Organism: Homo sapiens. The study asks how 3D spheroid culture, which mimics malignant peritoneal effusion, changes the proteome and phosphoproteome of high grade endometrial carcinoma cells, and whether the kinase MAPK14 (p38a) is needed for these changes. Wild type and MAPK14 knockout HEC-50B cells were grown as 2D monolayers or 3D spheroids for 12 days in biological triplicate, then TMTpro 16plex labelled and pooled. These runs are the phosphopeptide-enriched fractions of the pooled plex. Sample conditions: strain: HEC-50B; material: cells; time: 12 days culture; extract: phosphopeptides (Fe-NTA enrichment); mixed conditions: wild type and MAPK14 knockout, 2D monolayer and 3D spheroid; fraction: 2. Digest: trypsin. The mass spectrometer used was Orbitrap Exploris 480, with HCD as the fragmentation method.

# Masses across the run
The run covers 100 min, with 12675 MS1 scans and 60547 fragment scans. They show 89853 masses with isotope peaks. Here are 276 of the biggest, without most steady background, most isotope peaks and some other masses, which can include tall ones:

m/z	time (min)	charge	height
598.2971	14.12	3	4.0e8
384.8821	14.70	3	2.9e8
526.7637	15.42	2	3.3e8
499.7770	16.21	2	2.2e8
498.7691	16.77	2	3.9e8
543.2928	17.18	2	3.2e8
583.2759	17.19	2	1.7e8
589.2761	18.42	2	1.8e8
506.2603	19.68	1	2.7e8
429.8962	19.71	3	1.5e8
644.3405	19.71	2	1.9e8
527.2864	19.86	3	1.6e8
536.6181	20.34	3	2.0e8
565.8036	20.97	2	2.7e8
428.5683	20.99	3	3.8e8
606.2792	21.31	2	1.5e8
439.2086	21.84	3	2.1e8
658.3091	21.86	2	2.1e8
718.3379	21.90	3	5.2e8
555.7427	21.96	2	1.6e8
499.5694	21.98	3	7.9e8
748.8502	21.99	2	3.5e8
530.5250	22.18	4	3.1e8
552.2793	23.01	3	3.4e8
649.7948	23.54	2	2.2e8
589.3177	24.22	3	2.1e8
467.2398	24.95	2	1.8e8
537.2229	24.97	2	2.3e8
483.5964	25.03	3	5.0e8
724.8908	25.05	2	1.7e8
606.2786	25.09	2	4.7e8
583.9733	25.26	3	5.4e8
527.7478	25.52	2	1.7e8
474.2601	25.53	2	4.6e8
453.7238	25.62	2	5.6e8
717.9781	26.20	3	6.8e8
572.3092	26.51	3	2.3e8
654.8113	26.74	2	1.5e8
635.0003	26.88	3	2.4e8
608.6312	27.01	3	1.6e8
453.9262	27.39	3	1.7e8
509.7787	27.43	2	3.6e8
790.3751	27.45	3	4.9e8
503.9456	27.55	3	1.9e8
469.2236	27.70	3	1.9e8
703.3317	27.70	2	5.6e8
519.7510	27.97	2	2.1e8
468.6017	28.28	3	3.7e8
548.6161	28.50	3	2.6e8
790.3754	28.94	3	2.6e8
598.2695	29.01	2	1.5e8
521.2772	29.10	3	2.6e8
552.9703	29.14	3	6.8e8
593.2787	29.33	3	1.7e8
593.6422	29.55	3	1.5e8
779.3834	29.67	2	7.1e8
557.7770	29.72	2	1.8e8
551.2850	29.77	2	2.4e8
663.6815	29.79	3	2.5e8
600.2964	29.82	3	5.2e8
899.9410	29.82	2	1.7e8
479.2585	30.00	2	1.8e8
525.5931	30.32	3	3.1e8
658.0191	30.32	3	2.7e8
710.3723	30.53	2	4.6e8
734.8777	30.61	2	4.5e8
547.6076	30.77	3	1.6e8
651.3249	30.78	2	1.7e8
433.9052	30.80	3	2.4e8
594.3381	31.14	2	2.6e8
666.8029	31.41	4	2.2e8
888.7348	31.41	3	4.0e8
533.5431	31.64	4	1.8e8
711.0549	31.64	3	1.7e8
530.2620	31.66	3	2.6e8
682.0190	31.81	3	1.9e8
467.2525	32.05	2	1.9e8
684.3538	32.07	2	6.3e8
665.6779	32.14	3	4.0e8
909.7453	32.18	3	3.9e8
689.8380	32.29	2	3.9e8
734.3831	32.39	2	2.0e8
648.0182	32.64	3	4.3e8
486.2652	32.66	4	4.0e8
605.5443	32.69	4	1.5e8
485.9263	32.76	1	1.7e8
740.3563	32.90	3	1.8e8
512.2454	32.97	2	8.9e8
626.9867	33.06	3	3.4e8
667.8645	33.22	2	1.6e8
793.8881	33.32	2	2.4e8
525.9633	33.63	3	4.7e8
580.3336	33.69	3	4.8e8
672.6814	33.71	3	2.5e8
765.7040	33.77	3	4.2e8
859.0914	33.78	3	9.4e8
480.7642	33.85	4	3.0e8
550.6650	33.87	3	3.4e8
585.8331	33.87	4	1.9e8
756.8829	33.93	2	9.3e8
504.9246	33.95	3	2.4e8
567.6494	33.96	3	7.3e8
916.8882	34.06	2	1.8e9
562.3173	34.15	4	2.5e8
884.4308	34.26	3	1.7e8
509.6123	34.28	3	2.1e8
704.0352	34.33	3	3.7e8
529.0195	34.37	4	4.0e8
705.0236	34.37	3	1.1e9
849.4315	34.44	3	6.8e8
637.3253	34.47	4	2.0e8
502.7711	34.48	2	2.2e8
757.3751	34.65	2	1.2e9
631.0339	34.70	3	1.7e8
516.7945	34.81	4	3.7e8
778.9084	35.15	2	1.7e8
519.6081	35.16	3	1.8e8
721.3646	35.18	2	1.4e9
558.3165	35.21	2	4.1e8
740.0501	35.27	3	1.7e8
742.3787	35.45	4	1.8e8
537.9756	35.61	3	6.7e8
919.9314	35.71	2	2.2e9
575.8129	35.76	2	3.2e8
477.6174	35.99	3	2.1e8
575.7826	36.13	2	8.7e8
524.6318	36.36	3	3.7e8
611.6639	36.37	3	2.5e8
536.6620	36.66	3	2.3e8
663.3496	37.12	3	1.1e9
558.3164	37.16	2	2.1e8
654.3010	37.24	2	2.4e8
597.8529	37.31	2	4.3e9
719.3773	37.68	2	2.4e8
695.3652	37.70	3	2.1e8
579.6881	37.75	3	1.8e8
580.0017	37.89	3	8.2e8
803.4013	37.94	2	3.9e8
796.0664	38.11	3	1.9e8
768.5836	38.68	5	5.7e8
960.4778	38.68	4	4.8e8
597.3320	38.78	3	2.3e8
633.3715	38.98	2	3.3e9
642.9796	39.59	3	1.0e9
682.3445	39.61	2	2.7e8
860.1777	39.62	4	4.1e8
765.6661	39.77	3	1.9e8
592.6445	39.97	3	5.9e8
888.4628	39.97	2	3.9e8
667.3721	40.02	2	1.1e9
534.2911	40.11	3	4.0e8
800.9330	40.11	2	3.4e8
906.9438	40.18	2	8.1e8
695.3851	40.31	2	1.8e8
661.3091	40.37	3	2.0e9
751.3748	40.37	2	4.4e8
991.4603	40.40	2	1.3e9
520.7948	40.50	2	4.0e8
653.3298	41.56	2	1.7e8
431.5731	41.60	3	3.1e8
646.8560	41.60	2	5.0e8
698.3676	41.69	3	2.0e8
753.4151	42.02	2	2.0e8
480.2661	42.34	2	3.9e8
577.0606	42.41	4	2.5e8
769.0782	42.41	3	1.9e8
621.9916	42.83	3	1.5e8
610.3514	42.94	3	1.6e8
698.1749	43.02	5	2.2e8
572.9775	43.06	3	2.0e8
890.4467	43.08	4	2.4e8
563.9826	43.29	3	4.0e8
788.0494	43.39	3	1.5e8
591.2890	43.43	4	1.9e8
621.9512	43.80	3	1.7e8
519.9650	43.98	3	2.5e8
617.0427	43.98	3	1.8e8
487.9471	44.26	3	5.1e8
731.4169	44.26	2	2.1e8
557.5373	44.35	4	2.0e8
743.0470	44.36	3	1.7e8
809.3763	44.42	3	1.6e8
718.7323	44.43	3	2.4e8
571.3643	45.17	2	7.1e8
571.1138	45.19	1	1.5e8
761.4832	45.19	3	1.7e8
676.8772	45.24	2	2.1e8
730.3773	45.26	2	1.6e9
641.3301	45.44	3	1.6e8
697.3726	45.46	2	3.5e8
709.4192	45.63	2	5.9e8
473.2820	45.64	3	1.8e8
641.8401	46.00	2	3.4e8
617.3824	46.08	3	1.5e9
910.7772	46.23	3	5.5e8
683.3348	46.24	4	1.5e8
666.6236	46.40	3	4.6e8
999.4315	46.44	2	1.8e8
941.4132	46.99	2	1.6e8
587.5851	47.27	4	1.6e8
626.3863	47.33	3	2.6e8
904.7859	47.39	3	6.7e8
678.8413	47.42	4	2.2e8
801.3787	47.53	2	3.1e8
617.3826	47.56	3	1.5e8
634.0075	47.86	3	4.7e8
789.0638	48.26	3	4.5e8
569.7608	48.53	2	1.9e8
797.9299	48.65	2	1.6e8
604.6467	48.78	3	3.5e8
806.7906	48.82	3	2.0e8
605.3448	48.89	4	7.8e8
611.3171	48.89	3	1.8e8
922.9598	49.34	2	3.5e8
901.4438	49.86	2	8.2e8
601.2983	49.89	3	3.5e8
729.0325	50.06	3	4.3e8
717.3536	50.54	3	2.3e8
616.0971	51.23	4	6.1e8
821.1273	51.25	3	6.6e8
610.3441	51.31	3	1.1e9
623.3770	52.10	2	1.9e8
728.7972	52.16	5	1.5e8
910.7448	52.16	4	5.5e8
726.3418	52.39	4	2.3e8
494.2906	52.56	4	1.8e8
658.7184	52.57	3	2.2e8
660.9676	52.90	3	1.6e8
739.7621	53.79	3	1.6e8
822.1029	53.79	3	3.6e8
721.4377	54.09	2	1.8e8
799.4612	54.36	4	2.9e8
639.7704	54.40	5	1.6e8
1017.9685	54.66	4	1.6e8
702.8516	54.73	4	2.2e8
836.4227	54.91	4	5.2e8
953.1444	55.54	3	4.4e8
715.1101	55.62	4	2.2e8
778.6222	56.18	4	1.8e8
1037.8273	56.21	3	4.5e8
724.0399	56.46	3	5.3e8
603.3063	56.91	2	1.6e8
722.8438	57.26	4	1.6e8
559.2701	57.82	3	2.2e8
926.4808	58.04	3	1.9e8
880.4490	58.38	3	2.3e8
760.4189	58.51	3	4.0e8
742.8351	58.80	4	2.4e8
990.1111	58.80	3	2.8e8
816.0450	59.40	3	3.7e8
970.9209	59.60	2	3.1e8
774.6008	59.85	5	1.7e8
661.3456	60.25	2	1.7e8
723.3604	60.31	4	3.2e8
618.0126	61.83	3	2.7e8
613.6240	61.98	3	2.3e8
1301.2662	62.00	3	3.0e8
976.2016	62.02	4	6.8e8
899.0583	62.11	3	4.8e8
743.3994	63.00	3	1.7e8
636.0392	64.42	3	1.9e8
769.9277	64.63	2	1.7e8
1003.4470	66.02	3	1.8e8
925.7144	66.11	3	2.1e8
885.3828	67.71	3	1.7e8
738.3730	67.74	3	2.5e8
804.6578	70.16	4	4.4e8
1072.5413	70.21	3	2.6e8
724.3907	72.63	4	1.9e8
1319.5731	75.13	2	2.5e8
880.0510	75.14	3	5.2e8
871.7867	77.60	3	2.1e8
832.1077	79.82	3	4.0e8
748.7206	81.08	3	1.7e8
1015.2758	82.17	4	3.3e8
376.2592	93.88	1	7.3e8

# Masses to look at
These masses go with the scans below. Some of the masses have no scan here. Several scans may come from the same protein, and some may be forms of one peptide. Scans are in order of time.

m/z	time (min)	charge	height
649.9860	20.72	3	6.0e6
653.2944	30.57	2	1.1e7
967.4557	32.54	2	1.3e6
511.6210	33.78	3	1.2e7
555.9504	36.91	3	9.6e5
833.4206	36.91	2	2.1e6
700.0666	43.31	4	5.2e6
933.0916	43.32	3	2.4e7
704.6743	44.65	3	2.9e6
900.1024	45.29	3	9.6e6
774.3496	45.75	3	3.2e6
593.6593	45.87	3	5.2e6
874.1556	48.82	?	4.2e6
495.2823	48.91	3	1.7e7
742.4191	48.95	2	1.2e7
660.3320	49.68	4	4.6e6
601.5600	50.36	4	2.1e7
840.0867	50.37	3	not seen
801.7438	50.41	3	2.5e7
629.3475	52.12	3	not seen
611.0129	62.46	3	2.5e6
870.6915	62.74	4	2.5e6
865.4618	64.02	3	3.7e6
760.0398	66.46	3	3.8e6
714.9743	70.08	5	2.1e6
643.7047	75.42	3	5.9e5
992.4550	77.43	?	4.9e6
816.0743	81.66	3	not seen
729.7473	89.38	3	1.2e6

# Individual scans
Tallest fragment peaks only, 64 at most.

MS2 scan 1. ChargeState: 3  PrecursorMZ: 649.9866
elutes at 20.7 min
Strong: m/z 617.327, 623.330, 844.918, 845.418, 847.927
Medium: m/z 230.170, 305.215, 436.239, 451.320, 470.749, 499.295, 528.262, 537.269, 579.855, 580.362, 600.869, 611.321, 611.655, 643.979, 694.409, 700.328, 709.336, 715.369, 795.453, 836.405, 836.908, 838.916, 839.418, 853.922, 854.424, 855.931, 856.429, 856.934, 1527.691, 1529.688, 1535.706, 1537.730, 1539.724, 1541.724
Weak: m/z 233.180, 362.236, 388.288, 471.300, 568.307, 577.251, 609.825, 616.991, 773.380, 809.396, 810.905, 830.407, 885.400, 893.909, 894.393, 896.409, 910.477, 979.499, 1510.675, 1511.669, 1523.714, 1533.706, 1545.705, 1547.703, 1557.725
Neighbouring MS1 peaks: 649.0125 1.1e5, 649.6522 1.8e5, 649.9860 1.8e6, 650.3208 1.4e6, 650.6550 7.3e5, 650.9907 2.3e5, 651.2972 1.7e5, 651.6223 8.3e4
What each peak is:
* 451.320 = y1
* 580.362 = y2
* 694.409 = y3
* 795.453 = y4
* 910.477 = y5
* 362.236 = b1
* 499.295 = b2
* 715.369 = b4
* 436.239 = b5^2
* 577.251 = b7^2
* 979.499 = y6-H3PO4
* 470.749 = b6-H3PO4^2
* 528.262 = b7-H3PO4^2
* 700.328 = b10-H3PO4^2
* 471.300 = a2
* 617.327 = prec-H3PO4^3
* 643.979 = prec-H2O^3
* 305.215 = tag ion
Top hit: [+304.2071]-GHSERS[+79.9663]DTNEK[+304.2071] - very high, 98%
From: NK-tumor recognition protein (NKTR, P30414)

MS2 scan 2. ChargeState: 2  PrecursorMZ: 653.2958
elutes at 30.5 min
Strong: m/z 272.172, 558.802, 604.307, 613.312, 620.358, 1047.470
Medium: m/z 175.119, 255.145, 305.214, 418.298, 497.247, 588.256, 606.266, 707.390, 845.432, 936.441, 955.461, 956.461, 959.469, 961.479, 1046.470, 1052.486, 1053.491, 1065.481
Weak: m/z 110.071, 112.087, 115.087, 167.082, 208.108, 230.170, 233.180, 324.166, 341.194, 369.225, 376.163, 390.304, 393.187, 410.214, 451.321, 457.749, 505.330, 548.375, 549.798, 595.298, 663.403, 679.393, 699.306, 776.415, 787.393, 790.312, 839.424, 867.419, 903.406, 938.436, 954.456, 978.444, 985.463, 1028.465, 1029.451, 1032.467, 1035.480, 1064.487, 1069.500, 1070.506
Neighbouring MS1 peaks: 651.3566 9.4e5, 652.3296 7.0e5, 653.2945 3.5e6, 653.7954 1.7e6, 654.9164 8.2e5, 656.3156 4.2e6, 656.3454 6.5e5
What each peak is:
* 175.119 = y1
* 418.298 = b1
* 505.330 = b2
* 620.358 = b3
* 588.256 = y5-H3PO4
* 790.312 = y7-H3PO4
* 390.304 = a1
* 604.307 = prec-H3PO4^2
* 112.087 = imm R-NH3
* 305.214 = tag ion
Top hit: [+304.2071]-LSDPC[+57.0215]SS[+79.9663]R - very low, 15%; or [+304.2071]-LSDPC[+57.0215]S[+79.9663]SR - very low, 10%
Positional isomers that this scan does not fully resolve.
From: NK-tumor recognition protein (NKTR, P30414), if the peptide is right

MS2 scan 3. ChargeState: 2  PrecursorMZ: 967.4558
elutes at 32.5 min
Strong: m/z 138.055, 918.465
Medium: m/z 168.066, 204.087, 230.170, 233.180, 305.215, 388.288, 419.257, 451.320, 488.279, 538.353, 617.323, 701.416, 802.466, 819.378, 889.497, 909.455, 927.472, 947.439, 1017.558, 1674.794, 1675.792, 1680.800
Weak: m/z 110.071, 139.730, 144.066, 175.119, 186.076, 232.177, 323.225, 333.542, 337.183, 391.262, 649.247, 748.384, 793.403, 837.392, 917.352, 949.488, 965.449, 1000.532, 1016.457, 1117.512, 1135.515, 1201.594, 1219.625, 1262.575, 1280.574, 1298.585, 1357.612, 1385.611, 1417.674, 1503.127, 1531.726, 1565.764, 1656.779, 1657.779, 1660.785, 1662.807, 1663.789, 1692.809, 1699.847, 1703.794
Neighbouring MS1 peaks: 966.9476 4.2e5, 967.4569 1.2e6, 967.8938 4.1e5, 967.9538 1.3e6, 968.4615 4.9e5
What each peak is:
* 451.320 = y1
* 538.353 = y2
* 701.416 = y3
* 802.466 = y4
* 889.497 = y5
* 1017.558 = y6
* 1219.625 = y8
* 419.257 = b1
* 917.352 = b5
* 1000.532 = y6-NH3
* 1201.594 = y8-H2O
* 1417.674 = y10-H3PO4
* 488.279 = b2-H3PO4
* 617.323 = b3-H3PO4
* 819.378 = b5-H3PO4
* 947.439 = b6-H3PO4
* 1135.515 = b8-H3PO4
* 1298.585 = b9-H3PO4
* 1385.611 = b10-H3PO4
* 391.262 = a1
* 918.465 = prec-H3PO4^2
* 305.215 = tag ion
Top hit: [+304.2071]-NS[+79.9663]ESDQSTYSK[+304.2071] - high, 95%
From: NK-tumor recognition protein (NKTR, P30414)

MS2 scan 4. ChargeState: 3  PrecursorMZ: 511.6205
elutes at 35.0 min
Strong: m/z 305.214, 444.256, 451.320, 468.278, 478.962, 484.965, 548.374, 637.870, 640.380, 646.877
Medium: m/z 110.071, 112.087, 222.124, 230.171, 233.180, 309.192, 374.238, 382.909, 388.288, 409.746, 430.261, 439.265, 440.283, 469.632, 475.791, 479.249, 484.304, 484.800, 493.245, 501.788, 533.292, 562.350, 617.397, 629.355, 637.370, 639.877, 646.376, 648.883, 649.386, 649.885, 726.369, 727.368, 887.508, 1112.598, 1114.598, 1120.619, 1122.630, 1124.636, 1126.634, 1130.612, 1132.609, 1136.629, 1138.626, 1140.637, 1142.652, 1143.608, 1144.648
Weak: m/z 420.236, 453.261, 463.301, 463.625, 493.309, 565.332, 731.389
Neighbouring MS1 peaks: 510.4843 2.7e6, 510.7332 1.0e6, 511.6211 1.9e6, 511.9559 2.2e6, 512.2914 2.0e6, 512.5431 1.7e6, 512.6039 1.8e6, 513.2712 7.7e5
What each peak is:
* 451.320 = y1
* 548.374 = y2
* 533.292 = y7^2
* 468.278 = b1
* 617.397 = y3-H2O
* 440.283 = a1
* 305.214 = tag ion
Top hit: [+304.2071]-YDVTDSPK[+304.2071] - very low, 35%
From: Ferric-chelate reductase 1 (FRRS1, Q6ZNA5), if the peptide is right

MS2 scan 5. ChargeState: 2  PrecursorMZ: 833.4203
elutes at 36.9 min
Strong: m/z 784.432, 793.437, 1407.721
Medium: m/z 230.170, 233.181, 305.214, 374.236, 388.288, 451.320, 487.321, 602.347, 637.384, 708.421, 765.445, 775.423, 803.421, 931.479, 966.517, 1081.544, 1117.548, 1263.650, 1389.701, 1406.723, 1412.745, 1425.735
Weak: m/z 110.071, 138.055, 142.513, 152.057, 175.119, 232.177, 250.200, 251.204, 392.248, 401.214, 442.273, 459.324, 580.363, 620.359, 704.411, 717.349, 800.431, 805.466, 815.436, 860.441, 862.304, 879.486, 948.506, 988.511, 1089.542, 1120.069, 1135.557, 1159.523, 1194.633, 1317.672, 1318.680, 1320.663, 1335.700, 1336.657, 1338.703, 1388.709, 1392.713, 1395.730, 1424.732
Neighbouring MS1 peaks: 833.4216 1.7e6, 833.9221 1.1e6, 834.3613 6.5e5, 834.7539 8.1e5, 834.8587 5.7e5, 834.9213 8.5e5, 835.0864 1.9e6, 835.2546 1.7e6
What each peak is:
* 451.320 = y1
* 580.363 = y2
* 637.384 = y3
* 708.421 = y4
* 765.445 = y5
* 879.486 = y6
* 966.517 = y7
* 1081.544 = y8
* 1194.633 = y9
* 620.359 = y3-NH3
* 948.506 = y7-H2O
* 487.321 = b2-H3PO4
* 602.347 = b3-H3PO4
* 803.421 = b5-H3PO4
* 860.441 = b6-H3PO4
* 931.479 = b7-H3PO4
* 988.511 = b8-H3PO4
* 1117.548 = b9-H3PO4
* 784.432 = prec-H3PO4^2
* 305.214 = tag ion
Top hit: [+304.2071]-S[+79.9663]LDSNGAGEK[+304.2071] - very high, 99%
From: Bcl-2-like protein 13 (BCL2L13, Q9BXK5)

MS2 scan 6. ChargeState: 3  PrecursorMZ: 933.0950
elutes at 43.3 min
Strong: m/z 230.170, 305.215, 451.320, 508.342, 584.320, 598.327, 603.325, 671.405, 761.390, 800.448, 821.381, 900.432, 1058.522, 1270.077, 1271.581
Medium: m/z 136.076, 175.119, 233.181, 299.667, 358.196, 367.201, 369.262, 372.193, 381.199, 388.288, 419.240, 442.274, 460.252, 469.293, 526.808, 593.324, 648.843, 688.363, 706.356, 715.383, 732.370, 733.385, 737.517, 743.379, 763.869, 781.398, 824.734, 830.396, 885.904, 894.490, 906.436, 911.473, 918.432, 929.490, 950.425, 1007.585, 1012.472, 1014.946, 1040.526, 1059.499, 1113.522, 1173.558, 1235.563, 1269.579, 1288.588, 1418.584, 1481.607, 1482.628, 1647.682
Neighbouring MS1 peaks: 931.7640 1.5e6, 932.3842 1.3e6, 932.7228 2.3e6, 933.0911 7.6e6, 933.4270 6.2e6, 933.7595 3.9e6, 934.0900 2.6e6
What each peak is:
* 451.320 = y1
* 508.342 = y2
* 671.405 = y3
* 800.448 = y4
* 929.490 = y5
* 1173.558 = y7
* 1288.588 = y8
* 1647.682 = y11
* 737.517 = b1
* 369.262 = b1^2
* 911.473 = y5-H2O
* 1040.526 = y6-H2O
* 469.293 = b3-H3PO4^2
* 526.808 = b4-H3PO4^2
* 584.320 = b5-H3PO4^2
* 648.843 = b6-H3PO4^2
* 706.356 = b7-H3PO4^2
* 763.869 = b8-H3PO4^2
* 821.381 = b9-H3PO4^2
* 885.904 = b10-H3PO4^2
* 950.425 = b11-H3PO4^2
* 1014.946 = b12-H3PO4^2
* 900.432 = prec-H3PO4^3
* 136.076 = imm Y
* 305.215 = tag ion
Top hit: [+304.2071]-K[+304.2071]MS[+79.9663]DDEDDDEEEYGK[+304.2071] - very high, 99%
From: Transcription elongation factor SPT6 (SUPT6H, Q7KZ85)

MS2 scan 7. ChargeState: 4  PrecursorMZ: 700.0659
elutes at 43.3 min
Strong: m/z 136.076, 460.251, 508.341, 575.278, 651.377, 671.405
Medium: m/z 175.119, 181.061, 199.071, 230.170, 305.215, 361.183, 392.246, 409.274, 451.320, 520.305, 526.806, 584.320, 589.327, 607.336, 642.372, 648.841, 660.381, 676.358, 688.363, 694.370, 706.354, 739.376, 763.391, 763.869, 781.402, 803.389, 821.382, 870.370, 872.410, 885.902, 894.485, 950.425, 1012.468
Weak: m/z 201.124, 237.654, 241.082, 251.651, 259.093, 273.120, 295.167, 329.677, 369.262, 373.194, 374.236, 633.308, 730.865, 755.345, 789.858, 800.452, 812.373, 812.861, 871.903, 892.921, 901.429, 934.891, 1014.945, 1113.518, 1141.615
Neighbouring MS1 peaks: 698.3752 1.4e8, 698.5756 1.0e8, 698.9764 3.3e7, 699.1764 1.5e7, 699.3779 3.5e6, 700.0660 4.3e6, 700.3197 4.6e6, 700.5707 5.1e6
Same neutral mass as scan 6, at another charge and at about the same time. The peaks in common include that scan's b1^2, y1, y2, y3 and y4.
What each peak is:
* 451.320 = y1
* 508.341 = y2
* 671.405 = y3
* 800.452 = y4
* 369.262 = b1^2
* 633.308 = b5^2
* 755.345 = b7^2
* 812.861 = b8^2
* 870.370 = b9^2
* 934.891 = b10^2
* 526.806 = b4-H3PO4^2
* 584.320 = b5-H3PO4^2
* 648.841 = b6-H3PO4^2
* 706.354 = b7-H3PO4^2
* 763.869 = b8-H3PO4^2
* 821.382 = b9-H3PO4^2
* 885.902 = b10-H3PO4^2
* 950.425 = b11-H3PO4^2
* 1014.945 = b12-H3PO4^2
* 241.082 = internal EE-H2O
* 259.093 = internal EE
* 136.076 = imm Y
* 305.215 = tag ion
Top hit: [+304.2071]-K[+304.2071]MS[+79.9663]DDEDDDEEEYGK[+304.2071] - high, 90%
From: Transcription elongation factor SPT6 (SUPT6H, Q7KZ85)

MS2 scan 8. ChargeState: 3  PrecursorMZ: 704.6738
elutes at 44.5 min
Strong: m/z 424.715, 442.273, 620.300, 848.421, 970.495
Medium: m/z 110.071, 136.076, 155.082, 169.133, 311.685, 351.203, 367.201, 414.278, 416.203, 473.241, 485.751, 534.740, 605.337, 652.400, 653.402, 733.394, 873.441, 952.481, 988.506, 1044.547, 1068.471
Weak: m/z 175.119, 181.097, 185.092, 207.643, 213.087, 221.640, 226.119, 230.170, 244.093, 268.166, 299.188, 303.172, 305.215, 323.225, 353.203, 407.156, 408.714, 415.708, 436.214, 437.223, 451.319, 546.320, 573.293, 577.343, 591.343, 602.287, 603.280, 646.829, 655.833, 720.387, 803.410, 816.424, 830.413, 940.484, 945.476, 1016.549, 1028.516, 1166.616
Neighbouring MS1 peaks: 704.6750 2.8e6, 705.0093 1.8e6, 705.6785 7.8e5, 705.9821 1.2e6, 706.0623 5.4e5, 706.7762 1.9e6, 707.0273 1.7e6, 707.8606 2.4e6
What each peak is:
* 175.119 = y1
* 436.214 = y4
* 620.300 = y6
* 1068.471 = y10
* 534.740 = y10^2
* 442.273 = b1
* 221.640 = b1^2
* 605.337 = b2
* 303.172 = b2^2
* 733.394 = b3
* 367.201 = b3^2
* 848.421 = b4
* 424.715 = b4^2
* 945.476 = b5
* 473.241 = b5^2
* 1044.547 = b6
* 602.287 = y6-H2O
* 816.424 = y8-H3PO4
* 408.714 = y8-H3PO4^2
* 873.441 = y9-H3PO4
* 437.223 = y9-H3PO4^2
* 970.495 = y10-H3PO4
* 485.751 = y10-H3PO4^2
* 1166.616 = y12-H3PO4
* 830.413 = b4-H2O
* 415.708 = b4-H2O^2
* 416.203 = b4-NH3^2
* 414.278 = a1
* 577.343 = a2
* 1016.549 = a6
* 155.082 = internal PG
* 185.092 = internal PS
* 213.087 = internal DP
* 244.093 = internal QD
* 268.166 = internal PGI
* 351.203 = internal PVPG
* 407.156 = internal YQD
* 110.071 = imm H
* 136.076 = imm Y
* 305.215 = tag ion
Top hit: [+304.2071]-HYQDPVPGIT[+79.9663]PSSSSR - very high, 99%
From: Transcription elongation factor SPT6 (SUPT6H, Q7KZ85)

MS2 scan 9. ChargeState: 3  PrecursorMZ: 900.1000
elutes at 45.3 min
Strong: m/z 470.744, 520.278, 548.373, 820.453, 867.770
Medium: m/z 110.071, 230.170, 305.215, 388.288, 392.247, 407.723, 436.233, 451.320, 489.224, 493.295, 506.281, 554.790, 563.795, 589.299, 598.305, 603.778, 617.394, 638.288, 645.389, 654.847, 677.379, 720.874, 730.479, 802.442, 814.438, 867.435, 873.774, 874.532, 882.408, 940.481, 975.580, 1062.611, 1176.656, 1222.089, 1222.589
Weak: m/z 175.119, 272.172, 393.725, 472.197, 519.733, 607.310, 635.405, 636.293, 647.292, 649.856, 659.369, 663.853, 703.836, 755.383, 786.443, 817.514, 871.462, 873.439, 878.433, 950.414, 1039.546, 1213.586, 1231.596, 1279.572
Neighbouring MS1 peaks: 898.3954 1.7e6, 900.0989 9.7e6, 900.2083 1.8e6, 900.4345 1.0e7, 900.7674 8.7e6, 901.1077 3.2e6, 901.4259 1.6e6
What each peak is:
* 451.320 = y1
* 548.373 = y2
* 392.247 = b1
* 493.295 = b2
* 677.379 = b4
* 814.438 = b5
* 407.723 = b5^2
* 871.462 = b6
* 436.233 = b6^2
* 519.733 = b7^2
* 617.394 = y3-H3PO4
* 730.479 = y4-H3PO4
* 817.514 = y5-H3PO4
* 874.532 = y6-H3PO4
* 975.580 = y7-H3PO4
* 1062.611 = y8-H3PO4
* 1176.656 = y9-H3PO4
* 659.369 = b4-H2O
* 940.481 = b7-H3PO4
* 470.744 = b7-H3PO4^2
* 1039.546 = b8-H3PO4
* 520.278 = b8-H3PO4^2
* 563.795 = b9-H3PO4^2
* 603.778 = b9-H2O^2
* 607.310 = b10-H3PO4^2
* 647.292 = b10-H2O^2
* 663.853 = b11-H3PO4^2
* 703.836 = b11-H2O^2
* 720.874 = b12-H3PO4^2
* 786.443 = a5
* 110.071 = imm H
* 305.215 = tag ion
Top hit: [+304.2071]-STPSHGS[+79.9663]VSSLNSTGSLS[+79.9663]PK[+304.2071] - moderate, 80%; or [+304.2071]-STPSHGS[+79.9663]VSSLNSTGS[+79.9663]LSPK[+304.2071] - very low, 5%
Positional isomers that this scan does not fully resolve.
From: Epidermal growth factor receptor substrate 15-like 1 (EPS15L1, Q9UBC2)

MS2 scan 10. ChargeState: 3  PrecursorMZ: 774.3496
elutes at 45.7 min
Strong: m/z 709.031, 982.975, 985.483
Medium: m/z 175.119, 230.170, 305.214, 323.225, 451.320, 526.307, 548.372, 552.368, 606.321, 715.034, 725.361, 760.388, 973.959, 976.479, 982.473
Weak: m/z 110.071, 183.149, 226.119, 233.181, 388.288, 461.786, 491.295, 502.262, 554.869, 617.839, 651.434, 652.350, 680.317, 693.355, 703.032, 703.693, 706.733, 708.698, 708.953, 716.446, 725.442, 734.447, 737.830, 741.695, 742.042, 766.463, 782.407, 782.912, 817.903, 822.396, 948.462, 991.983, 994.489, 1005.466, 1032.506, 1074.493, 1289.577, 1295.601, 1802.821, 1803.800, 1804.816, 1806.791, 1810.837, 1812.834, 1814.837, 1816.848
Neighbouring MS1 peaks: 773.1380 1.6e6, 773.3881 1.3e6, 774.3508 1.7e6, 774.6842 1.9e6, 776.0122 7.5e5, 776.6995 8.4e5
What each peak is:
* 451.320 = y1
* 552.368 = y2
* 651.434 = y3
* 766.463 = y4
* 461.786 = y5^2
* 526.307 = y6^2
* 491.295 = b1
* 606.321 = b2
* 693.355 = b3
* 822.396 = b4
* 617.839 = y8-H3PO4^2
* 1005.466 = b6-H3PO4
* 741.695 = prec-H3PO4^3
* 305.214 = tag ion
Top hit: [+304.2071]-WDSES[+79.9663]NS[+79.9663]ERDVTK[+304.2071] - very high, 99%
From: NK-tumor recognition protein (NKTR, P30414)

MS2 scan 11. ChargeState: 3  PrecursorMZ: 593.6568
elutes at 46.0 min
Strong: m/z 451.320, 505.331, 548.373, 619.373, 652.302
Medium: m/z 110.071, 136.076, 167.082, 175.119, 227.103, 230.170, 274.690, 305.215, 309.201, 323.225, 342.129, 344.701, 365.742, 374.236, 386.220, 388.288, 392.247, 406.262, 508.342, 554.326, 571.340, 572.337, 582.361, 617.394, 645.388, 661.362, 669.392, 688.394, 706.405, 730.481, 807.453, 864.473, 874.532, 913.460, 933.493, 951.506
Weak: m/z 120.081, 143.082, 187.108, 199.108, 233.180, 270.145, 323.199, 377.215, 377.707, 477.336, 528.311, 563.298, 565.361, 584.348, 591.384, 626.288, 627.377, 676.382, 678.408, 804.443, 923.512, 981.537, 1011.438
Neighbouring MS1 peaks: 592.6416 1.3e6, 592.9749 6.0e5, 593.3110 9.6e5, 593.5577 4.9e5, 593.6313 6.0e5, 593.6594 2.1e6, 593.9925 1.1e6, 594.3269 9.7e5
What each peak is:
* 451.320 = y1
* 548.373 = y2
* 274.690 = y2^2
* 392.247 = b1
* 505.331 = b2
* 619.373 = b3
* 706.405 = b4
* 807.453 = b5
* 864.473 = b6
* 951.506 = b7
* 617.394 = y3-H3PO4
* 309.201 = y3-H3PO4^2
* 730.481 = y4-H3PO4
* 365.742 = y4-H3PO4^2
* 874.532 = y6-H3PO4
* 688.394 = b4-H2O
* 933.493 = b7-H2O
* 477.336 = a2
* 591.384 = a3
* 678.408 = a4
* 923.512 = a7
* 305.215 = tag ion
Top hit: [+304.2071]-SLNSTGSLS[+79.9663]PK[+304.2071] - very high, 99%
From: Epidermal growth factor receptor substrate 15-like 1 (EPS15L1, Q9UBC2)

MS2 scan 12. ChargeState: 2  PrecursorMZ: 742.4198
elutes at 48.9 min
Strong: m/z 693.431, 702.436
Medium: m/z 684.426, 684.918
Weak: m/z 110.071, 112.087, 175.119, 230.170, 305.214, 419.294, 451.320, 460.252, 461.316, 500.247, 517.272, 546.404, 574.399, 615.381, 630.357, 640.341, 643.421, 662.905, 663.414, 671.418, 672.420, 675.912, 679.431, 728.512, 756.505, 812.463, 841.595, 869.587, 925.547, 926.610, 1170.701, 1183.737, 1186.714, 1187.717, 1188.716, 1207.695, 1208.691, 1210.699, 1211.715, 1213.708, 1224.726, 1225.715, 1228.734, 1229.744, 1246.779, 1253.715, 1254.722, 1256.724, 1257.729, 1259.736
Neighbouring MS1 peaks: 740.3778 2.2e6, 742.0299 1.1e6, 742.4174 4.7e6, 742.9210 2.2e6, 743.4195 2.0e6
What each peak is:
* 175.119 = y1
* 460.252 = y4
* 517.272 = y5
* 630.357 = y6
* 461.316 = b1
* 574.399 = b2
* 500.247 = y5-NH3
* 812.463 = y8-H3PO4
* 925.547 = y9-H3PO4
* 643.421 = b3-H3PO4
* 756.505 = b4-H3PO4
* 869.587 = b5-H3PO4
* 926.610 = b6-H3PO4
* 546.404 = a2
* 693.431 = prec-H3PO4^2
* 112.087 = imm R-NH3
* 305.214 = tag ion
Top hit: [+304.2071]-RLS[+79.9663]IIGPTSR - very high, 99%
From: Mitogen-activated protein kinase kinase kinase 2 (MAP3K2, Q9Y2U5)

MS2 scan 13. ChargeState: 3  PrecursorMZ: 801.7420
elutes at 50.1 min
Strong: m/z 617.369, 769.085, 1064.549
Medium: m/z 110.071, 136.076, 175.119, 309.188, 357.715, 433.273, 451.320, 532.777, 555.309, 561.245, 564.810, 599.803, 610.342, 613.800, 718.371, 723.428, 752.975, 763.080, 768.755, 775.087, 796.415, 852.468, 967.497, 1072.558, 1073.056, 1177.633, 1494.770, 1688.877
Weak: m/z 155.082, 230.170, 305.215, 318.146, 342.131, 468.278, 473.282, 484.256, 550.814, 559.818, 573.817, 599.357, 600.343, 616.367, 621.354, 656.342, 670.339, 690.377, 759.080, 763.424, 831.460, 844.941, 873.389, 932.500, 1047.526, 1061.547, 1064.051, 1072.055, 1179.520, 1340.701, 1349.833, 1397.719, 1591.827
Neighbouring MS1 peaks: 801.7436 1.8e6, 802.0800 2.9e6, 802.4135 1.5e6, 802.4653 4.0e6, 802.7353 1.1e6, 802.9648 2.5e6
What each peak is:
* 175.119 = y1
* 473.282 = y4
* 610.342 = y5
* 723.428 = y6
* 852.468 = y7
* 967.497 = y8
* 484.256 = y8^2
* 1064.549 = y9
* 532.777 = y9^2
* 1177.633 = y10
* 1340.701 = y11
* 1397.719 = y12
* 1494.770 = y13
* 1591.827 = y14
* 796.415 = y14^2
* 1688.877 = y15
* 844.941 = y15^2
* 613.800 = b8^2
* 670.339 = b9^2
* 1047.526 = y9-NH3
* 617.369 = b3-H3PO4
* 309.188 = b3-H3PO4^2
* 357.715 = b4-H3PO4^2
* 564.810 = b8-H3PO4^2
* 621.354 = b9-H3PO4^2
* 769.085 = prec-H3PO4^3
* 155.082 = internal PG
* 318.146 = internal PGY
* 342.131 = internal PDE
* 110.071 = imm H
* 136.076 = imm Y
* 305.215 = tag ion
Top hit: [+304.2071]-RSS[+79.9663]PPPGYIPDELHQVAR - high, 95%
From: Mitogen-activated protein kinase kinase kinase 2 (MAP3K2, Q9Y2U5)

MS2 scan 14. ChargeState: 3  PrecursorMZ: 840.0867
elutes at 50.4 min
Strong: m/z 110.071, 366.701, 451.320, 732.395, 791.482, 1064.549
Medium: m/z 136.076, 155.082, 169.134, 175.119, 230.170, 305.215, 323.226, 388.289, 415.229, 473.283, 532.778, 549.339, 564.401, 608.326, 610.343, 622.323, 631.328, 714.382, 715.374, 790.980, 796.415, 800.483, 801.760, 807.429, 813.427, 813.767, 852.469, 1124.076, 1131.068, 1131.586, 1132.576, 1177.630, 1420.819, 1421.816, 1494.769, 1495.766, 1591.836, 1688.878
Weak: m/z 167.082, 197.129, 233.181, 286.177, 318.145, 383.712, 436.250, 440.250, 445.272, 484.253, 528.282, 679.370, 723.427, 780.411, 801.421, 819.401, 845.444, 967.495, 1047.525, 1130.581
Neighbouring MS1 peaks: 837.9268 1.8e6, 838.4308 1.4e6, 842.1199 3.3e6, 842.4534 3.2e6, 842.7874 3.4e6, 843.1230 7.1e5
Compared with scan 13, the neutral mass is about 115.03 Da heavier. Shared peaks include scan 13's y8^2, y9, y9^2, y10, y13, y14, y14^2 and y15.
What each peak is:
* 175.119 = y1
* 473.283 = y4
* 610.343 = y5
* 723.427 = y6
* 852.469 = y7
* 967.495 = y8
* 484.253 = y8^2
* 1064.549 = y9
* 532.778 = y9^2
* 1177.630 = y10
* 1494.769 = y13
* 1591.836 = y14
* 796.415 = y14^2
* 1688.878 = y15
* 1047.525 = y9-NH3
* 732.395 = b4-H3PO4
* 366.701 = b4-H3PO4^2
* 415.229 = b5-H3PO4^2
* 622.323 = b9-H3PO4^2
* 807.429 = prec-H3PO4^3
* 155.082 = internal PG
* 318.145 = internal PGY
* 528.282 = internal PPGYI
* 110.071 = imm H
* 136.076 = imm Y
* 305.215 = tag ion
* 1495.766 = y13+i
Top hit: [+304.2071]-DRSS[+79.9663]PPPGYIPDELHQVAR - high, 95%
From: Mitogen-activated protein kinase kinase kinase 2 (MAP3K2, Q9Y2U5)

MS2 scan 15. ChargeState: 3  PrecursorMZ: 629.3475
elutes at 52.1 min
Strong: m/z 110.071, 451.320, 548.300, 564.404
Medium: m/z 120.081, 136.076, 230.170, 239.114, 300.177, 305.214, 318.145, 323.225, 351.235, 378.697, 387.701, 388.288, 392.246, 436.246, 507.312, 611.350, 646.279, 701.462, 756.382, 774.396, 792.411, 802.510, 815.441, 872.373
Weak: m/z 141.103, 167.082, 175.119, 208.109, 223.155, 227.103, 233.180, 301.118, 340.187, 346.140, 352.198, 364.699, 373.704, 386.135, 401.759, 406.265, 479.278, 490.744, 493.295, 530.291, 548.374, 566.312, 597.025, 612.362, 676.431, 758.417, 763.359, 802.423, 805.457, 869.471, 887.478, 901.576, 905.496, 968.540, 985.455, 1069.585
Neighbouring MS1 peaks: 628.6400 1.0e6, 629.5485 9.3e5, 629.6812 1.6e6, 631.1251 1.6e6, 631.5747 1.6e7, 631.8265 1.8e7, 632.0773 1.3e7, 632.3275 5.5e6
What each peak is:
* 451.320 = y1
* 564.404 = y2
* 701.462 = y3
* 351.235 = y3^2
* 802.510 = y4
* 401.759 = y4^2
* 901.576 = y5
* 392.246 = b1
* 479.278 = b2
* 646.279 = b3
* 872.373 = b5
* 985.455 = b6
* 548.300 = b3-H3PO4
* 774.396 = b5-H3PO4
* 887.478 = b6-H3PO4
* 227.103 = internal PE
* 239.114 = internal TH
* 340.187 = internal PEL
* 352.198 = internal THL
* 110.071 = imm H
* 305.214 = tag ion
Top hit: [+304.2071]-SSS[+79.9663]PELVTHLK[+304.2071] - very high, 98%
From: Rho GTPase-activating protein 1 (ARHGAP1, Q07960)

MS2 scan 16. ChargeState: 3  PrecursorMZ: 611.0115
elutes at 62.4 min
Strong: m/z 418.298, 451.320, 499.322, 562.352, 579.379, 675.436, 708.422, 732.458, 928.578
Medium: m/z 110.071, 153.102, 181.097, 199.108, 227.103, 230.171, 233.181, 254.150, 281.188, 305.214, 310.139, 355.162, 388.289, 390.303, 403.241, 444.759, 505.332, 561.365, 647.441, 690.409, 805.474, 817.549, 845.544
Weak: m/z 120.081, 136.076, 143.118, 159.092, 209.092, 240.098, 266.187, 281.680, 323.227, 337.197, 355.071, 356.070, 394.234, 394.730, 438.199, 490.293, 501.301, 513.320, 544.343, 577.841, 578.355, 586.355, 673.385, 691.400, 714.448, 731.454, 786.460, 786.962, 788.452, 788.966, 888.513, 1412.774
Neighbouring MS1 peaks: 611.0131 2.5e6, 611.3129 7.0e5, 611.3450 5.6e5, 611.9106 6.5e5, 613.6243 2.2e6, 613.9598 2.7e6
What each peak is:
* 451.320 = y1
* 579.379 = y2
* 708.422 = y3
* 805.474 = y4
* 403.241 = y4^2
* 418.298 = b1
* 505.332 = b2
* 562.352 = b3
* 675.436 = b4
* 732.458 = b5
* 845.544 = b6
* 561.365 = y2-H2O
* 281.680 = y2-NH3^2
* 690.409 = y3-H2O
* 691.400 = y3-NH3
* 788.452 = y4-NH3
* 394.234 = y4-H2O^2
* 394.730 = y4-NH3^2
* 888.513 = y5-H3PO4
* 444.759 = y5-H3PO4^2
* 501.301 = y6-H3PO4^2
* 586.355 = y8-H3PO4^2
* 544.343 = b3-H2O
* 714.448 = b5-H2O
* 928.578 = b7-H3PO4
* 390.303 = a1
* 647.441 = a4
* 817.549 = a6
* 578.355 = prec-H3PO4^3
* 199.108 = internal PE-CO
* 209.092 = internal PE-H2O
* 227.103 = internal PE
* 355.162 = internal PEQ
* 305.214 = tag ion
Top hit: [+304.2071]-ISGLGLT[+79.9663]PEQK[+304.2071] - very high, 99%
From: Apoptosis-inducing factor 1, mitochondrial (AIFM1, O95831)

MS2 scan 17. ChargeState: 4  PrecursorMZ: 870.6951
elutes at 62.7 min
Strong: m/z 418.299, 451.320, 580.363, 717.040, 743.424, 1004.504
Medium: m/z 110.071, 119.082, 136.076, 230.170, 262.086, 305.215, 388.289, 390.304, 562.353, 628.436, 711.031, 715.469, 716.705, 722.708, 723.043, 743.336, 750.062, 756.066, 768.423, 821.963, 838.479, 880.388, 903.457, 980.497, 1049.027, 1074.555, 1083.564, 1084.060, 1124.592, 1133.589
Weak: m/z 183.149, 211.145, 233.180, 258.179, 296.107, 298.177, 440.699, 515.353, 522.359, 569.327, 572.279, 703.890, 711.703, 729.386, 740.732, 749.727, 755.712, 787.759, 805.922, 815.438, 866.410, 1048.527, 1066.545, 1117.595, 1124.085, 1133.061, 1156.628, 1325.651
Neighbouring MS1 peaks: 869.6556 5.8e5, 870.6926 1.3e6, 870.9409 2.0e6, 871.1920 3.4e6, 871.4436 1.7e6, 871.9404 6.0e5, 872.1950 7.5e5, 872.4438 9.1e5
What each peak is:
* 451.320 = y1
* 580.363 = y2
* 743.424 = y3
* 903.457 = y4
* 1004.504 = y5
* 1117.595 = y6
* 1048.527 = y14^2
* 418.299 = b1
* 515.353 = b2
* 628.436 = b3
* 715.469 = b4
* 562.353 = y2-H2O
* 1083.564 = b17-H3PO4^2
* 390.304 = a1
* 183.149 = internal PI-CO
* 211.145 = internal PI
* 262.086 = internal TC[+57.0215]
* 298.177 = internal PIS
* 110.071 = imm H
* 136.076 = imm Y
* 305.215 = tag ion
* 1049.027 = y14^2+i
* 1084.060 = b17-H3PO4^2+i
Top hit: [+304.2071]-LPISS[+79.9663]STSNLHVDREQDVITC[+57.0215]YEK[+304.2071] - very low, 35%; or [+304.2071]-LPISSS[+79.9663]TSNLHVDREQDVITC[+57.0215]YEK[+304.2071] - very low, 25%; or [+304.2071]-LPISSSTS[+79.9663]NLHVDREQDVITC[+57.0215]YEK[+304.2071] - very low, 15%; or [+304.2071]-LPISSST[+79.9663]SNLHVDREQDVITC[+57.0215]YEK[+304.2071] - very low, 10%
Positional isomers that this scan does not fully resolve.
From: Tetratricopeptide repeat protein 7B (TTC7B, Q86TV6)

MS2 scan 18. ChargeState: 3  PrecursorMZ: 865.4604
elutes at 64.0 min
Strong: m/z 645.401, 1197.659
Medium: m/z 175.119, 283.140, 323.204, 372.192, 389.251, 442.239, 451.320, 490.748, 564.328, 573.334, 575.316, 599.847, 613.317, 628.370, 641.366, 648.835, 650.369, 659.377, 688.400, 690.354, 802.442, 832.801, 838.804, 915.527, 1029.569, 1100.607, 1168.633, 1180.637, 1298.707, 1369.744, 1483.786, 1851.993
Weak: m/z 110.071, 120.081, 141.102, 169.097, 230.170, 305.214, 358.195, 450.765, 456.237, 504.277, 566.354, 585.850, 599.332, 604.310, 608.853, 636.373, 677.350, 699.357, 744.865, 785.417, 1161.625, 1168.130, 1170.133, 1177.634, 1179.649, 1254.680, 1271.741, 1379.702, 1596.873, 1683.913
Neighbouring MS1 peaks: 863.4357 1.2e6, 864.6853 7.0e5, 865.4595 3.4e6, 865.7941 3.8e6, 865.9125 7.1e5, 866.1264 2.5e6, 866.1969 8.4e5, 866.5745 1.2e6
What each peak is:
* 175.119 = y1
* 389.251 = y3
* 504.277 = y4
* 575.316 = y5
* 688.400 = y6
* 802.442 = y7
* 915.527 = y8
* 1029.569 = y9
* 1100.607 = y10
* 1197.659 = y11
* 599.332 = y11^2
* 1298.707 = y12
* 1369.744 = y13
* 1483.786 = y14
* 1596.873 = y15
* 1683.913 = y16
* 1851.993 = y18
* 372.192 = b3^2
* 456.237 = b5^2
* 613.317 = b8^2
* 648.835 = b9^2
* 699.357 = b10^2
* 785.417 = y7-NH3
* 1179.649 = y11-H2O
* 1180.637 = y11-NH3
* 645.401 = b3-H3PO4
* 323.204 = b3-H3PO4^2
* 450.765 = b6-H3PO4^2
* 490.748 = b6-H2O^2
* 564.328 = b8-H3PO4^2
* 604.310 = b8-H2O^2
* 599.847 = b9-H3PO4^2
* 1379.702 = b10-H2O
* 650.369 = b10-H3PO4^2
* 690.354 = b10-H2O^2
* 832.801 = prec-H3PO4^3
* 141.102 = internal PA-CO
* 169.097 = internal PA
* 283.140 = internal PAN
* 305.214 = tag ion
Top hit: [+304.2071]-TRT[+79.9663]PASINATPANINLADLTR - moderate, 65%; or [+304.2071]-T[+79.9663]RTPASINATPANINLADLTR - very low, 30%
Positional isomers that this scan does not fully resolve.
From: Transcription elongation factor SPT6 (SUPT6H, Q7KZ85)

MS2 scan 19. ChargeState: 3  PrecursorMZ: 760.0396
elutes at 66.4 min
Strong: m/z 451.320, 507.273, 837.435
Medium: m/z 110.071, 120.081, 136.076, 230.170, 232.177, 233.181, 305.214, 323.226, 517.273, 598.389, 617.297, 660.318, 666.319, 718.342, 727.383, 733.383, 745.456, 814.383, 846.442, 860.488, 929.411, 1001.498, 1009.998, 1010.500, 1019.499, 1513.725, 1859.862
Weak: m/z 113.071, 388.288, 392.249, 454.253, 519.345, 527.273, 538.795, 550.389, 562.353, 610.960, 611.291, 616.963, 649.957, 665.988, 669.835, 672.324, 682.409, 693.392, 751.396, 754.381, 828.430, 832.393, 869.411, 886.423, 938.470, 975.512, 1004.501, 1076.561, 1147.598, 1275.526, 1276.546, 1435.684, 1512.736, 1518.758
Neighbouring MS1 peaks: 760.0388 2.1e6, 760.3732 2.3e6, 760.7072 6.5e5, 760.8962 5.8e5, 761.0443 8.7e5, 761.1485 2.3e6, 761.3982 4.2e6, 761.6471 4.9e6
What each peak is:
* 451.320 = y1
* 598.389 = y2
* 745.456 = y3
* 860.488 = y4
* 975.512 = y5
* 1076.561 = y6
* 1147.598 = y7
* 886.423 = y12^2
* 392.249 = b1
* 507.273 = b2
* 751.396 = b4
* 454.253 = b5^2
* 837.435 = y12-H3PO4^2
* 733.383 = b4-H2O
* 517.273 = b7-H3PO4^2
* 1435.684 = b11-H3PO4
* 718.342 = b11-H3PO4^2
* 727.383 = prec-H3PO4^3
* 120.081 = imm F
* 305.214 = tag ion
Top hit: [+304.2071]-SDPFRGS[+79.9663]ATDDFFK[+304.2071] - very high, 99%
From: Epidermal growth factor receptor substrate 15-like 1 (EPS15L1, Q9UBC2)

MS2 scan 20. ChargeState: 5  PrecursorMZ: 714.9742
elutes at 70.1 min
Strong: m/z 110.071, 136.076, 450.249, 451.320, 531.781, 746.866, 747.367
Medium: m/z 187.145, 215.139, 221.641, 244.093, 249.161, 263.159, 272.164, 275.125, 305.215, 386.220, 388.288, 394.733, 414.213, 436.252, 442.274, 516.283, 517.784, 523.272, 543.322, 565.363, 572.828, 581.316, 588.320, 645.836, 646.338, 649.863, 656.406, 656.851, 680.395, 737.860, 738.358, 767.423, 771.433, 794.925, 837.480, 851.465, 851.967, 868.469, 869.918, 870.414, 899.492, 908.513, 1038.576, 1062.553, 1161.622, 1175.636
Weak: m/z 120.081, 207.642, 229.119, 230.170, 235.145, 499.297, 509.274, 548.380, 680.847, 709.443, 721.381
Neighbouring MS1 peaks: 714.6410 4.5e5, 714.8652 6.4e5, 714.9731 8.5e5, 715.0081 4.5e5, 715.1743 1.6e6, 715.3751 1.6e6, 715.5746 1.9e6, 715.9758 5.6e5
What each peak is:
* 451.320 = y1
* 565.363 = y2
* 680.395 = y3
* 767.423 = y4
* 868.469 = y5
* 1038.576 = y7
* 1175.636 = y8
* 588.320 = y8^2
* 656.851 = y9^2
* 794.925 = y11^2
* 851.465 = y12^2
* 442.274 = b1
* 221.641 = b1^2
* 543.322 = b2
* 272.164 = b2^2
* 656.406 = b3
* 771.433 = b4
* 386.220 = b4^2
* 899.492 = b5
* 450.249 = b5^2
* 1062.553 = b6
* 531.781 = b6^2
* 1161.622 = b7
* 581.316 = b7^2
* 645.836 = b8^2
* 746.866 = b10^2
* 263.159 = b2-H2O^2
* 523.272 = b6-NH3^2
* 737.860 = b10-H2O^2
* 738.358 = b10-NH3^2
* 869.918 = b12-H2O^2
* 870.414 = b12-NH3^2
* 187.145 = internal TL-CO
* 215.139 = internal TL
* 229.119 = internal LD
* 244.093 = internal DQ
* 275.125 = internal HH
* 414.213 = internal YLH
* 110.071 = imm H
* 136.076 = imm Y
* 305.215 = tag ion
* 646.338 = b8^2+i
* 747.367 = b10^2+i
* 851.967 = y12^2+i
Top hit: [+304.2071]-HTLDQYVESDYTLLYLHHGLTSDNK[+304.2071] - very high, 99%
From: Rho GTPase-activating protein 1 (ARHGAP1, Q07960)

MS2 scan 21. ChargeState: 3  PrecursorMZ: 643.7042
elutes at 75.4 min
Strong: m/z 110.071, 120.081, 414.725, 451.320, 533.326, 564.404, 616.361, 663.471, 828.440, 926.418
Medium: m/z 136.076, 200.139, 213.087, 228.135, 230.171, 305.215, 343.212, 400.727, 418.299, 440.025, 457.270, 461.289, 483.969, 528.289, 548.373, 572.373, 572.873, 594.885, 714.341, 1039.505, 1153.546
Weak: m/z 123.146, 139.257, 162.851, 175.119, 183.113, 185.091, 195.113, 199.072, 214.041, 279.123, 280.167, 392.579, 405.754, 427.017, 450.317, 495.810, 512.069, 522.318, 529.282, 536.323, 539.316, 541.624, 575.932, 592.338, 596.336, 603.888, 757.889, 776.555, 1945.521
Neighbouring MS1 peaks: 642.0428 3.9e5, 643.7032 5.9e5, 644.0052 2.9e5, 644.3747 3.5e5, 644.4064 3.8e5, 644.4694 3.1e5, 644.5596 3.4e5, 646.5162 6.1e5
What each peak is:
* 451.320 = y1
* 564.404 = y2
* 663.471 = y3
* 776.555 = y4
* 418.299 = b1
* 533.326 = b2
* 714.341 = b3
* 926.418 = b5
* 1039.505 = b6
* 1153.546 = b7
* 616.361 = b3-H3PO4
* 828.440 = b5-H3PO4
* 185.091 = internal PD-CO
* 200.139 = internal IN-CO
* 213.087 = internal PD
* 228.135 = internal IN
* 305.215 = tag ion
Top hit: [+304.2071]-LDT[+79.9663]PDINIVLK[+304.2071] - very high, 99%
From: NK-tumor recognition protein (NKTR, P30414)

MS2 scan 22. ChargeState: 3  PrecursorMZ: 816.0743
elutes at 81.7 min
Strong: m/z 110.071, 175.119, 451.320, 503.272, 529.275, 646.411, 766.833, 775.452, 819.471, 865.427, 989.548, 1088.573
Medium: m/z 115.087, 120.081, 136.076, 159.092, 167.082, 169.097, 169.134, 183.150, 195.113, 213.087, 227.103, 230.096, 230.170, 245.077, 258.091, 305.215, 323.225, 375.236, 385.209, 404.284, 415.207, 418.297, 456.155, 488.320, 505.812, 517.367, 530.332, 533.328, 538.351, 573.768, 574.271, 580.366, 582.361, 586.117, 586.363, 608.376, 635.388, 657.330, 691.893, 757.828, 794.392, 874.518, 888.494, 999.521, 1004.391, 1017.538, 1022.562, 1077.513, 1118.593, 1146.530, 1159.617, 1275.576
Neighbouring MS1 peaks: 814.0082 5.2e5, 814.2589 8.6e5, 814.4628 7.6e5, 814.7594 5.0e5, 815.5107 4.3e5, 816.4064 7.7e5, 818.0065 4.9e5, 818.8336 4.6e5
What each peak is:
* 175.119 = y1
* 375.236 = y3
* 488.320 = y4
* 635.388 = y5
* 819.471 = y7
* 404.284 = b1
* 517.367 = b2
* 646.411 = b3
* 775.452 = b4
* 874.518 = b5
* 989.548 = b6
* 1118.593 = b7
* 888.494 = y8-H3PO4
* 1017.538 = y9-H3PO4
* 1088.573 = y10-H3PO4
* 1159.617 = y11-H3PO4
* 245.077 = internal DE
* 120.081 = imm F
* 305.215 = tag ion
Top hit: [+304.2071]-VLEEVDEAAAES[+79.9663]PSFLSLR - very high, 99%
From: Cytoplasmic protein NCK2 (NCK2, O43639)

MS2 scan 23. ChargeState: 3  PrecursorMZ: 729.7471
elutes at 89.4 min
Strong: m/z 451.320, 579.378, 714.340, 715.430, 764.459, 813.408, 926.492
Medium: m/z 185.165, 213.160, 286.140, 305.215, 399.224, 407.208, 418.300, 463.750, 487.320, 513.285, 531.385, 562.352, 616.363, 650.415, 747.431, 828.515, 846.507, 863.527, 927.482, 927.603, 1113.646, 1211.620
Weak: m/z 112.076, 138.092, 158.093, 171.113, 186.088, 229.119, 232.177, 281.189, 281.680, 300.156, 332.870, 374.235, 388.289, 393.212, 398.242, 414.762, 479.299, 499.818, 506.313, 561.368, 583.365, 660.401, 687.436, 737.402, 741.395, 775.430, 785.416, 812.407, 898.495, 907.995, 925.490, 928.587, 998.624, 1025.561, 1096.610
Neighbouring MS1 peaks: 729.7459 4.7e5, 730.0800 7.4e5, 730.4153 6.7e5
What each peak is:
* 451.320 = y1
* 579.378 = y2
* 650.415 = y3
* 764.459 = y4
* 863.527 = y5
* 714.340 = b3
* 813.408 = b4
* 926.492 = b5
* 1025.561 = b6
* 1211.620 = b8
* 561.368 = y2-H2O
* 562.352 = y2-NH3
* 281.680 = y2-NH3^2
* 747.431 = y4-NH3
* 846.507 = y5-NH3
* 487.320 = b2-H3PO4
* 616.363 = b3-H3PO4
* 715.430 = b4-H3PO4
* 828.515 = b5-H3PO4
* 998.624 = b7-H3PO4
* 1113.646 = b8-H3PO4
* 785.416 = a4
* 898.495 = a5
* 158.093 = internal NA-CO
* 171.113 = internal VA
* 185.165 = internal VL-CO
* 186.088 = internal NA
* 213.160 = internal VL
* 229.119 = internal EV
* 286.140 = internal VAD
* 300.156 = internal ADL
* 398.242 = internal LVNA
* 399.224 = internal LVAD
* 305.215 = tag ion
Top hit: [+304.2071]-S[+79.9663]LEVLVADLVNAQK[+304.2071] - very high, 99%
From: E3 ubiquitin-protein ligase XIAP (XIAP, P98170)

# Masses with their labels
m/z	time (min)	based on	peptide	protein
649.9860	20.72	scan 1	[+304.2071]-GHSERS[+79.9663]DTNEK[+304.2071]	NKTR
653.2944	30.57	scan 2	[+304.2071]-LSDPC[+57.0215]SS[+79.9663]R (only a guess)	NKTR, if the peptide is right
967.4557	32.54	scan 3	[+304.2071]-NS[+79.9663]ESDQSTYSK[+304.2071]	NKTR
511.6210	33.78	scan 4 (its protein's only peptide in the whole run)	[+304.2071]-YDVTDSPK[+304.2071] (only a guess)	FRRS1, if the peptide is right (rests on one peptide)
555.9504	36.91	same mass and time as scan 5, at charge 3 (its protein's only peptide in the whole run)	[+304.2071]-S[+79.9663]LDSNGAGEK[+304.2071]	BCL2L13 (rests on one peptide)
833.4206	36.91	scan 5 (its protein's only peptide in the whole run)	[+304.2071]-S[+79.9663]LDSNGAGEK[+304.2071]	BCL2L13 (rests on one peptide)
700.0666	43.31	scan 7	[+304.2071]-K[+304.2071]MS[+79.9663]DDEDDDEEEYGK[+304.2071]	SUPT6H
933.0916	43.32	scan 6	[+304.2071]-K[+304.2071]MS[+79.9663]DDEDDDEEEYGK[+304.2071]	SUPT6H
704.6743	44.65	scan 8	[+304.2071]-HYQDPVPGIT[+79.9663]PSSSSR	SUPT6H
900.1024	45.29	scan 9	[+304.2071]-STPSHGS[+79.9663]VSSLNSTGSLS[+79.9663]PK[+304.2071] (site uncertain)	EPS15L1
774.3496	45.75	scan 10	[+304.2071]-WDSES[+79.9663]NS[+79.9663]ERDVTK[+304.2071]	NKTR
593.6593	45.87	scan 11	[+304.2071]-SLNSTGSLS[+79.9663]PK[+304.2071]	EPS15L1
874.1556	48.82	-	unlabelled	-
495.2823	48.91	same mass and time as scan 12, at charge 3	[+304.2071]-RLS[+79.9663]IIGPTSR	MAP3K2
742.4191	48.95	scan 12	[+304.2071]-RLS[+79.9663]IIGPTSR	MAP3K2
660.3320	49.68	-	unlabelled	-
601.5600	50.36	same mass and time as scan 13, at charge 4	[+304.2071]-RSS[+79.9663]PPPGYIPDELHQVAR	MAP3K2
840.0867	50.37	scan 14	[+304.2071]-DRSS[+79.9663]PPPGYIPDELHQVAR	MAP3K2
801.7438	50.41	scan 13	[+304.2071]-RSS[+79.9663]PPPGYIPDELHQVAR	MAP3K2
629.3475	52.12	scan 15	[+304.2071]-SSS[+79.9663]PELVTHLK[+304.2071]	ARHGAP1
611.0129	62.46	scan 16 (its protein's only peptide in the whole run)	[+304.2071]-ISGLGLT[+79.9663]PEQK[+304.2071]	AIFM1 (rests on one peptide)
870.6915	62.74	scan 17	[+304.2071]-LPISS[+79.9663]STSNLHVDREQDVITC[+57.0215]YEK[+304.2071] (site uncertain)	TTC7B
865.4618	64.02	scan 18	[+304.2071]-TRT[+79.9663]PASINATPANINLADLTR (site uncertain)	SUPT6H
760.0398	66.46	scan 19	[+304.2071]-SDPFRGS[+79.9663]ATDDFFK[+304.2071]	EPS15L1
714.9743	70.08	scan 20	[+304.2071]-HTLDQYVESDYTLLYLHHGLTSDNK[+304.2071]	ARHGAP1
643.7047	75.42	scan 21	[+304.2071]-LDT[+79.9663]PDINIVLK[+304.2071]	NKTR
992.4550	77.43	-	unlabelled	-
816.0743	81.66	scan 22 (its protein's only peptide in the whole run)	[+304.2071]-VLEEVDEAAAES[+79.9663]PSFLSLR	NCK2 (rests on one peptide)
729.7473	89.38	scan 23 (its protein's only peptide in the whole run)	[+304.2071]-S[+79.9663]LEVLVADLVNAQK[+304.2071]	XIAP (rests on one peptide)

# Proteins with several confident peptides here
- Scans 1, 3, 10 and 21: 4 peptides of NK-tumor recognition protein (NKTR, P30414). These scans cover residues 258-268, 670-680, 885-897 and 1153-1163 of its 1462 residues. Scan 2 may belong here too.
- Scans 6, 7, 8 and 18: 3 peptides of Transcription elongation factor SPT6 (SUPT6H, Q7KZ85). These scans cover residues 123-137 and 1514-1550 of its 1726 residues.
- Scans 9, 11 and 19: 3 peptides of Epidermal growth factor receptor substrate 15-like 1 (EPS15L1, Q9UBC2). These scans cover residues 238-257 and 666-679 of its 864 residues.
- Scans 12, 13 and 14: 3 peptides of Mitogen-activated protein kinase kinase kinase 2 (MAP3K2, Q9Y2U5). These scans cover residues 151-179 of its 619 residues.
- Scans 15 and 20: 2 peptides of Rho GTPase-activating protein 1 (ARHGAP1, Q07960). These scans cover residues 49-59 and 110-134 of its 439 residues.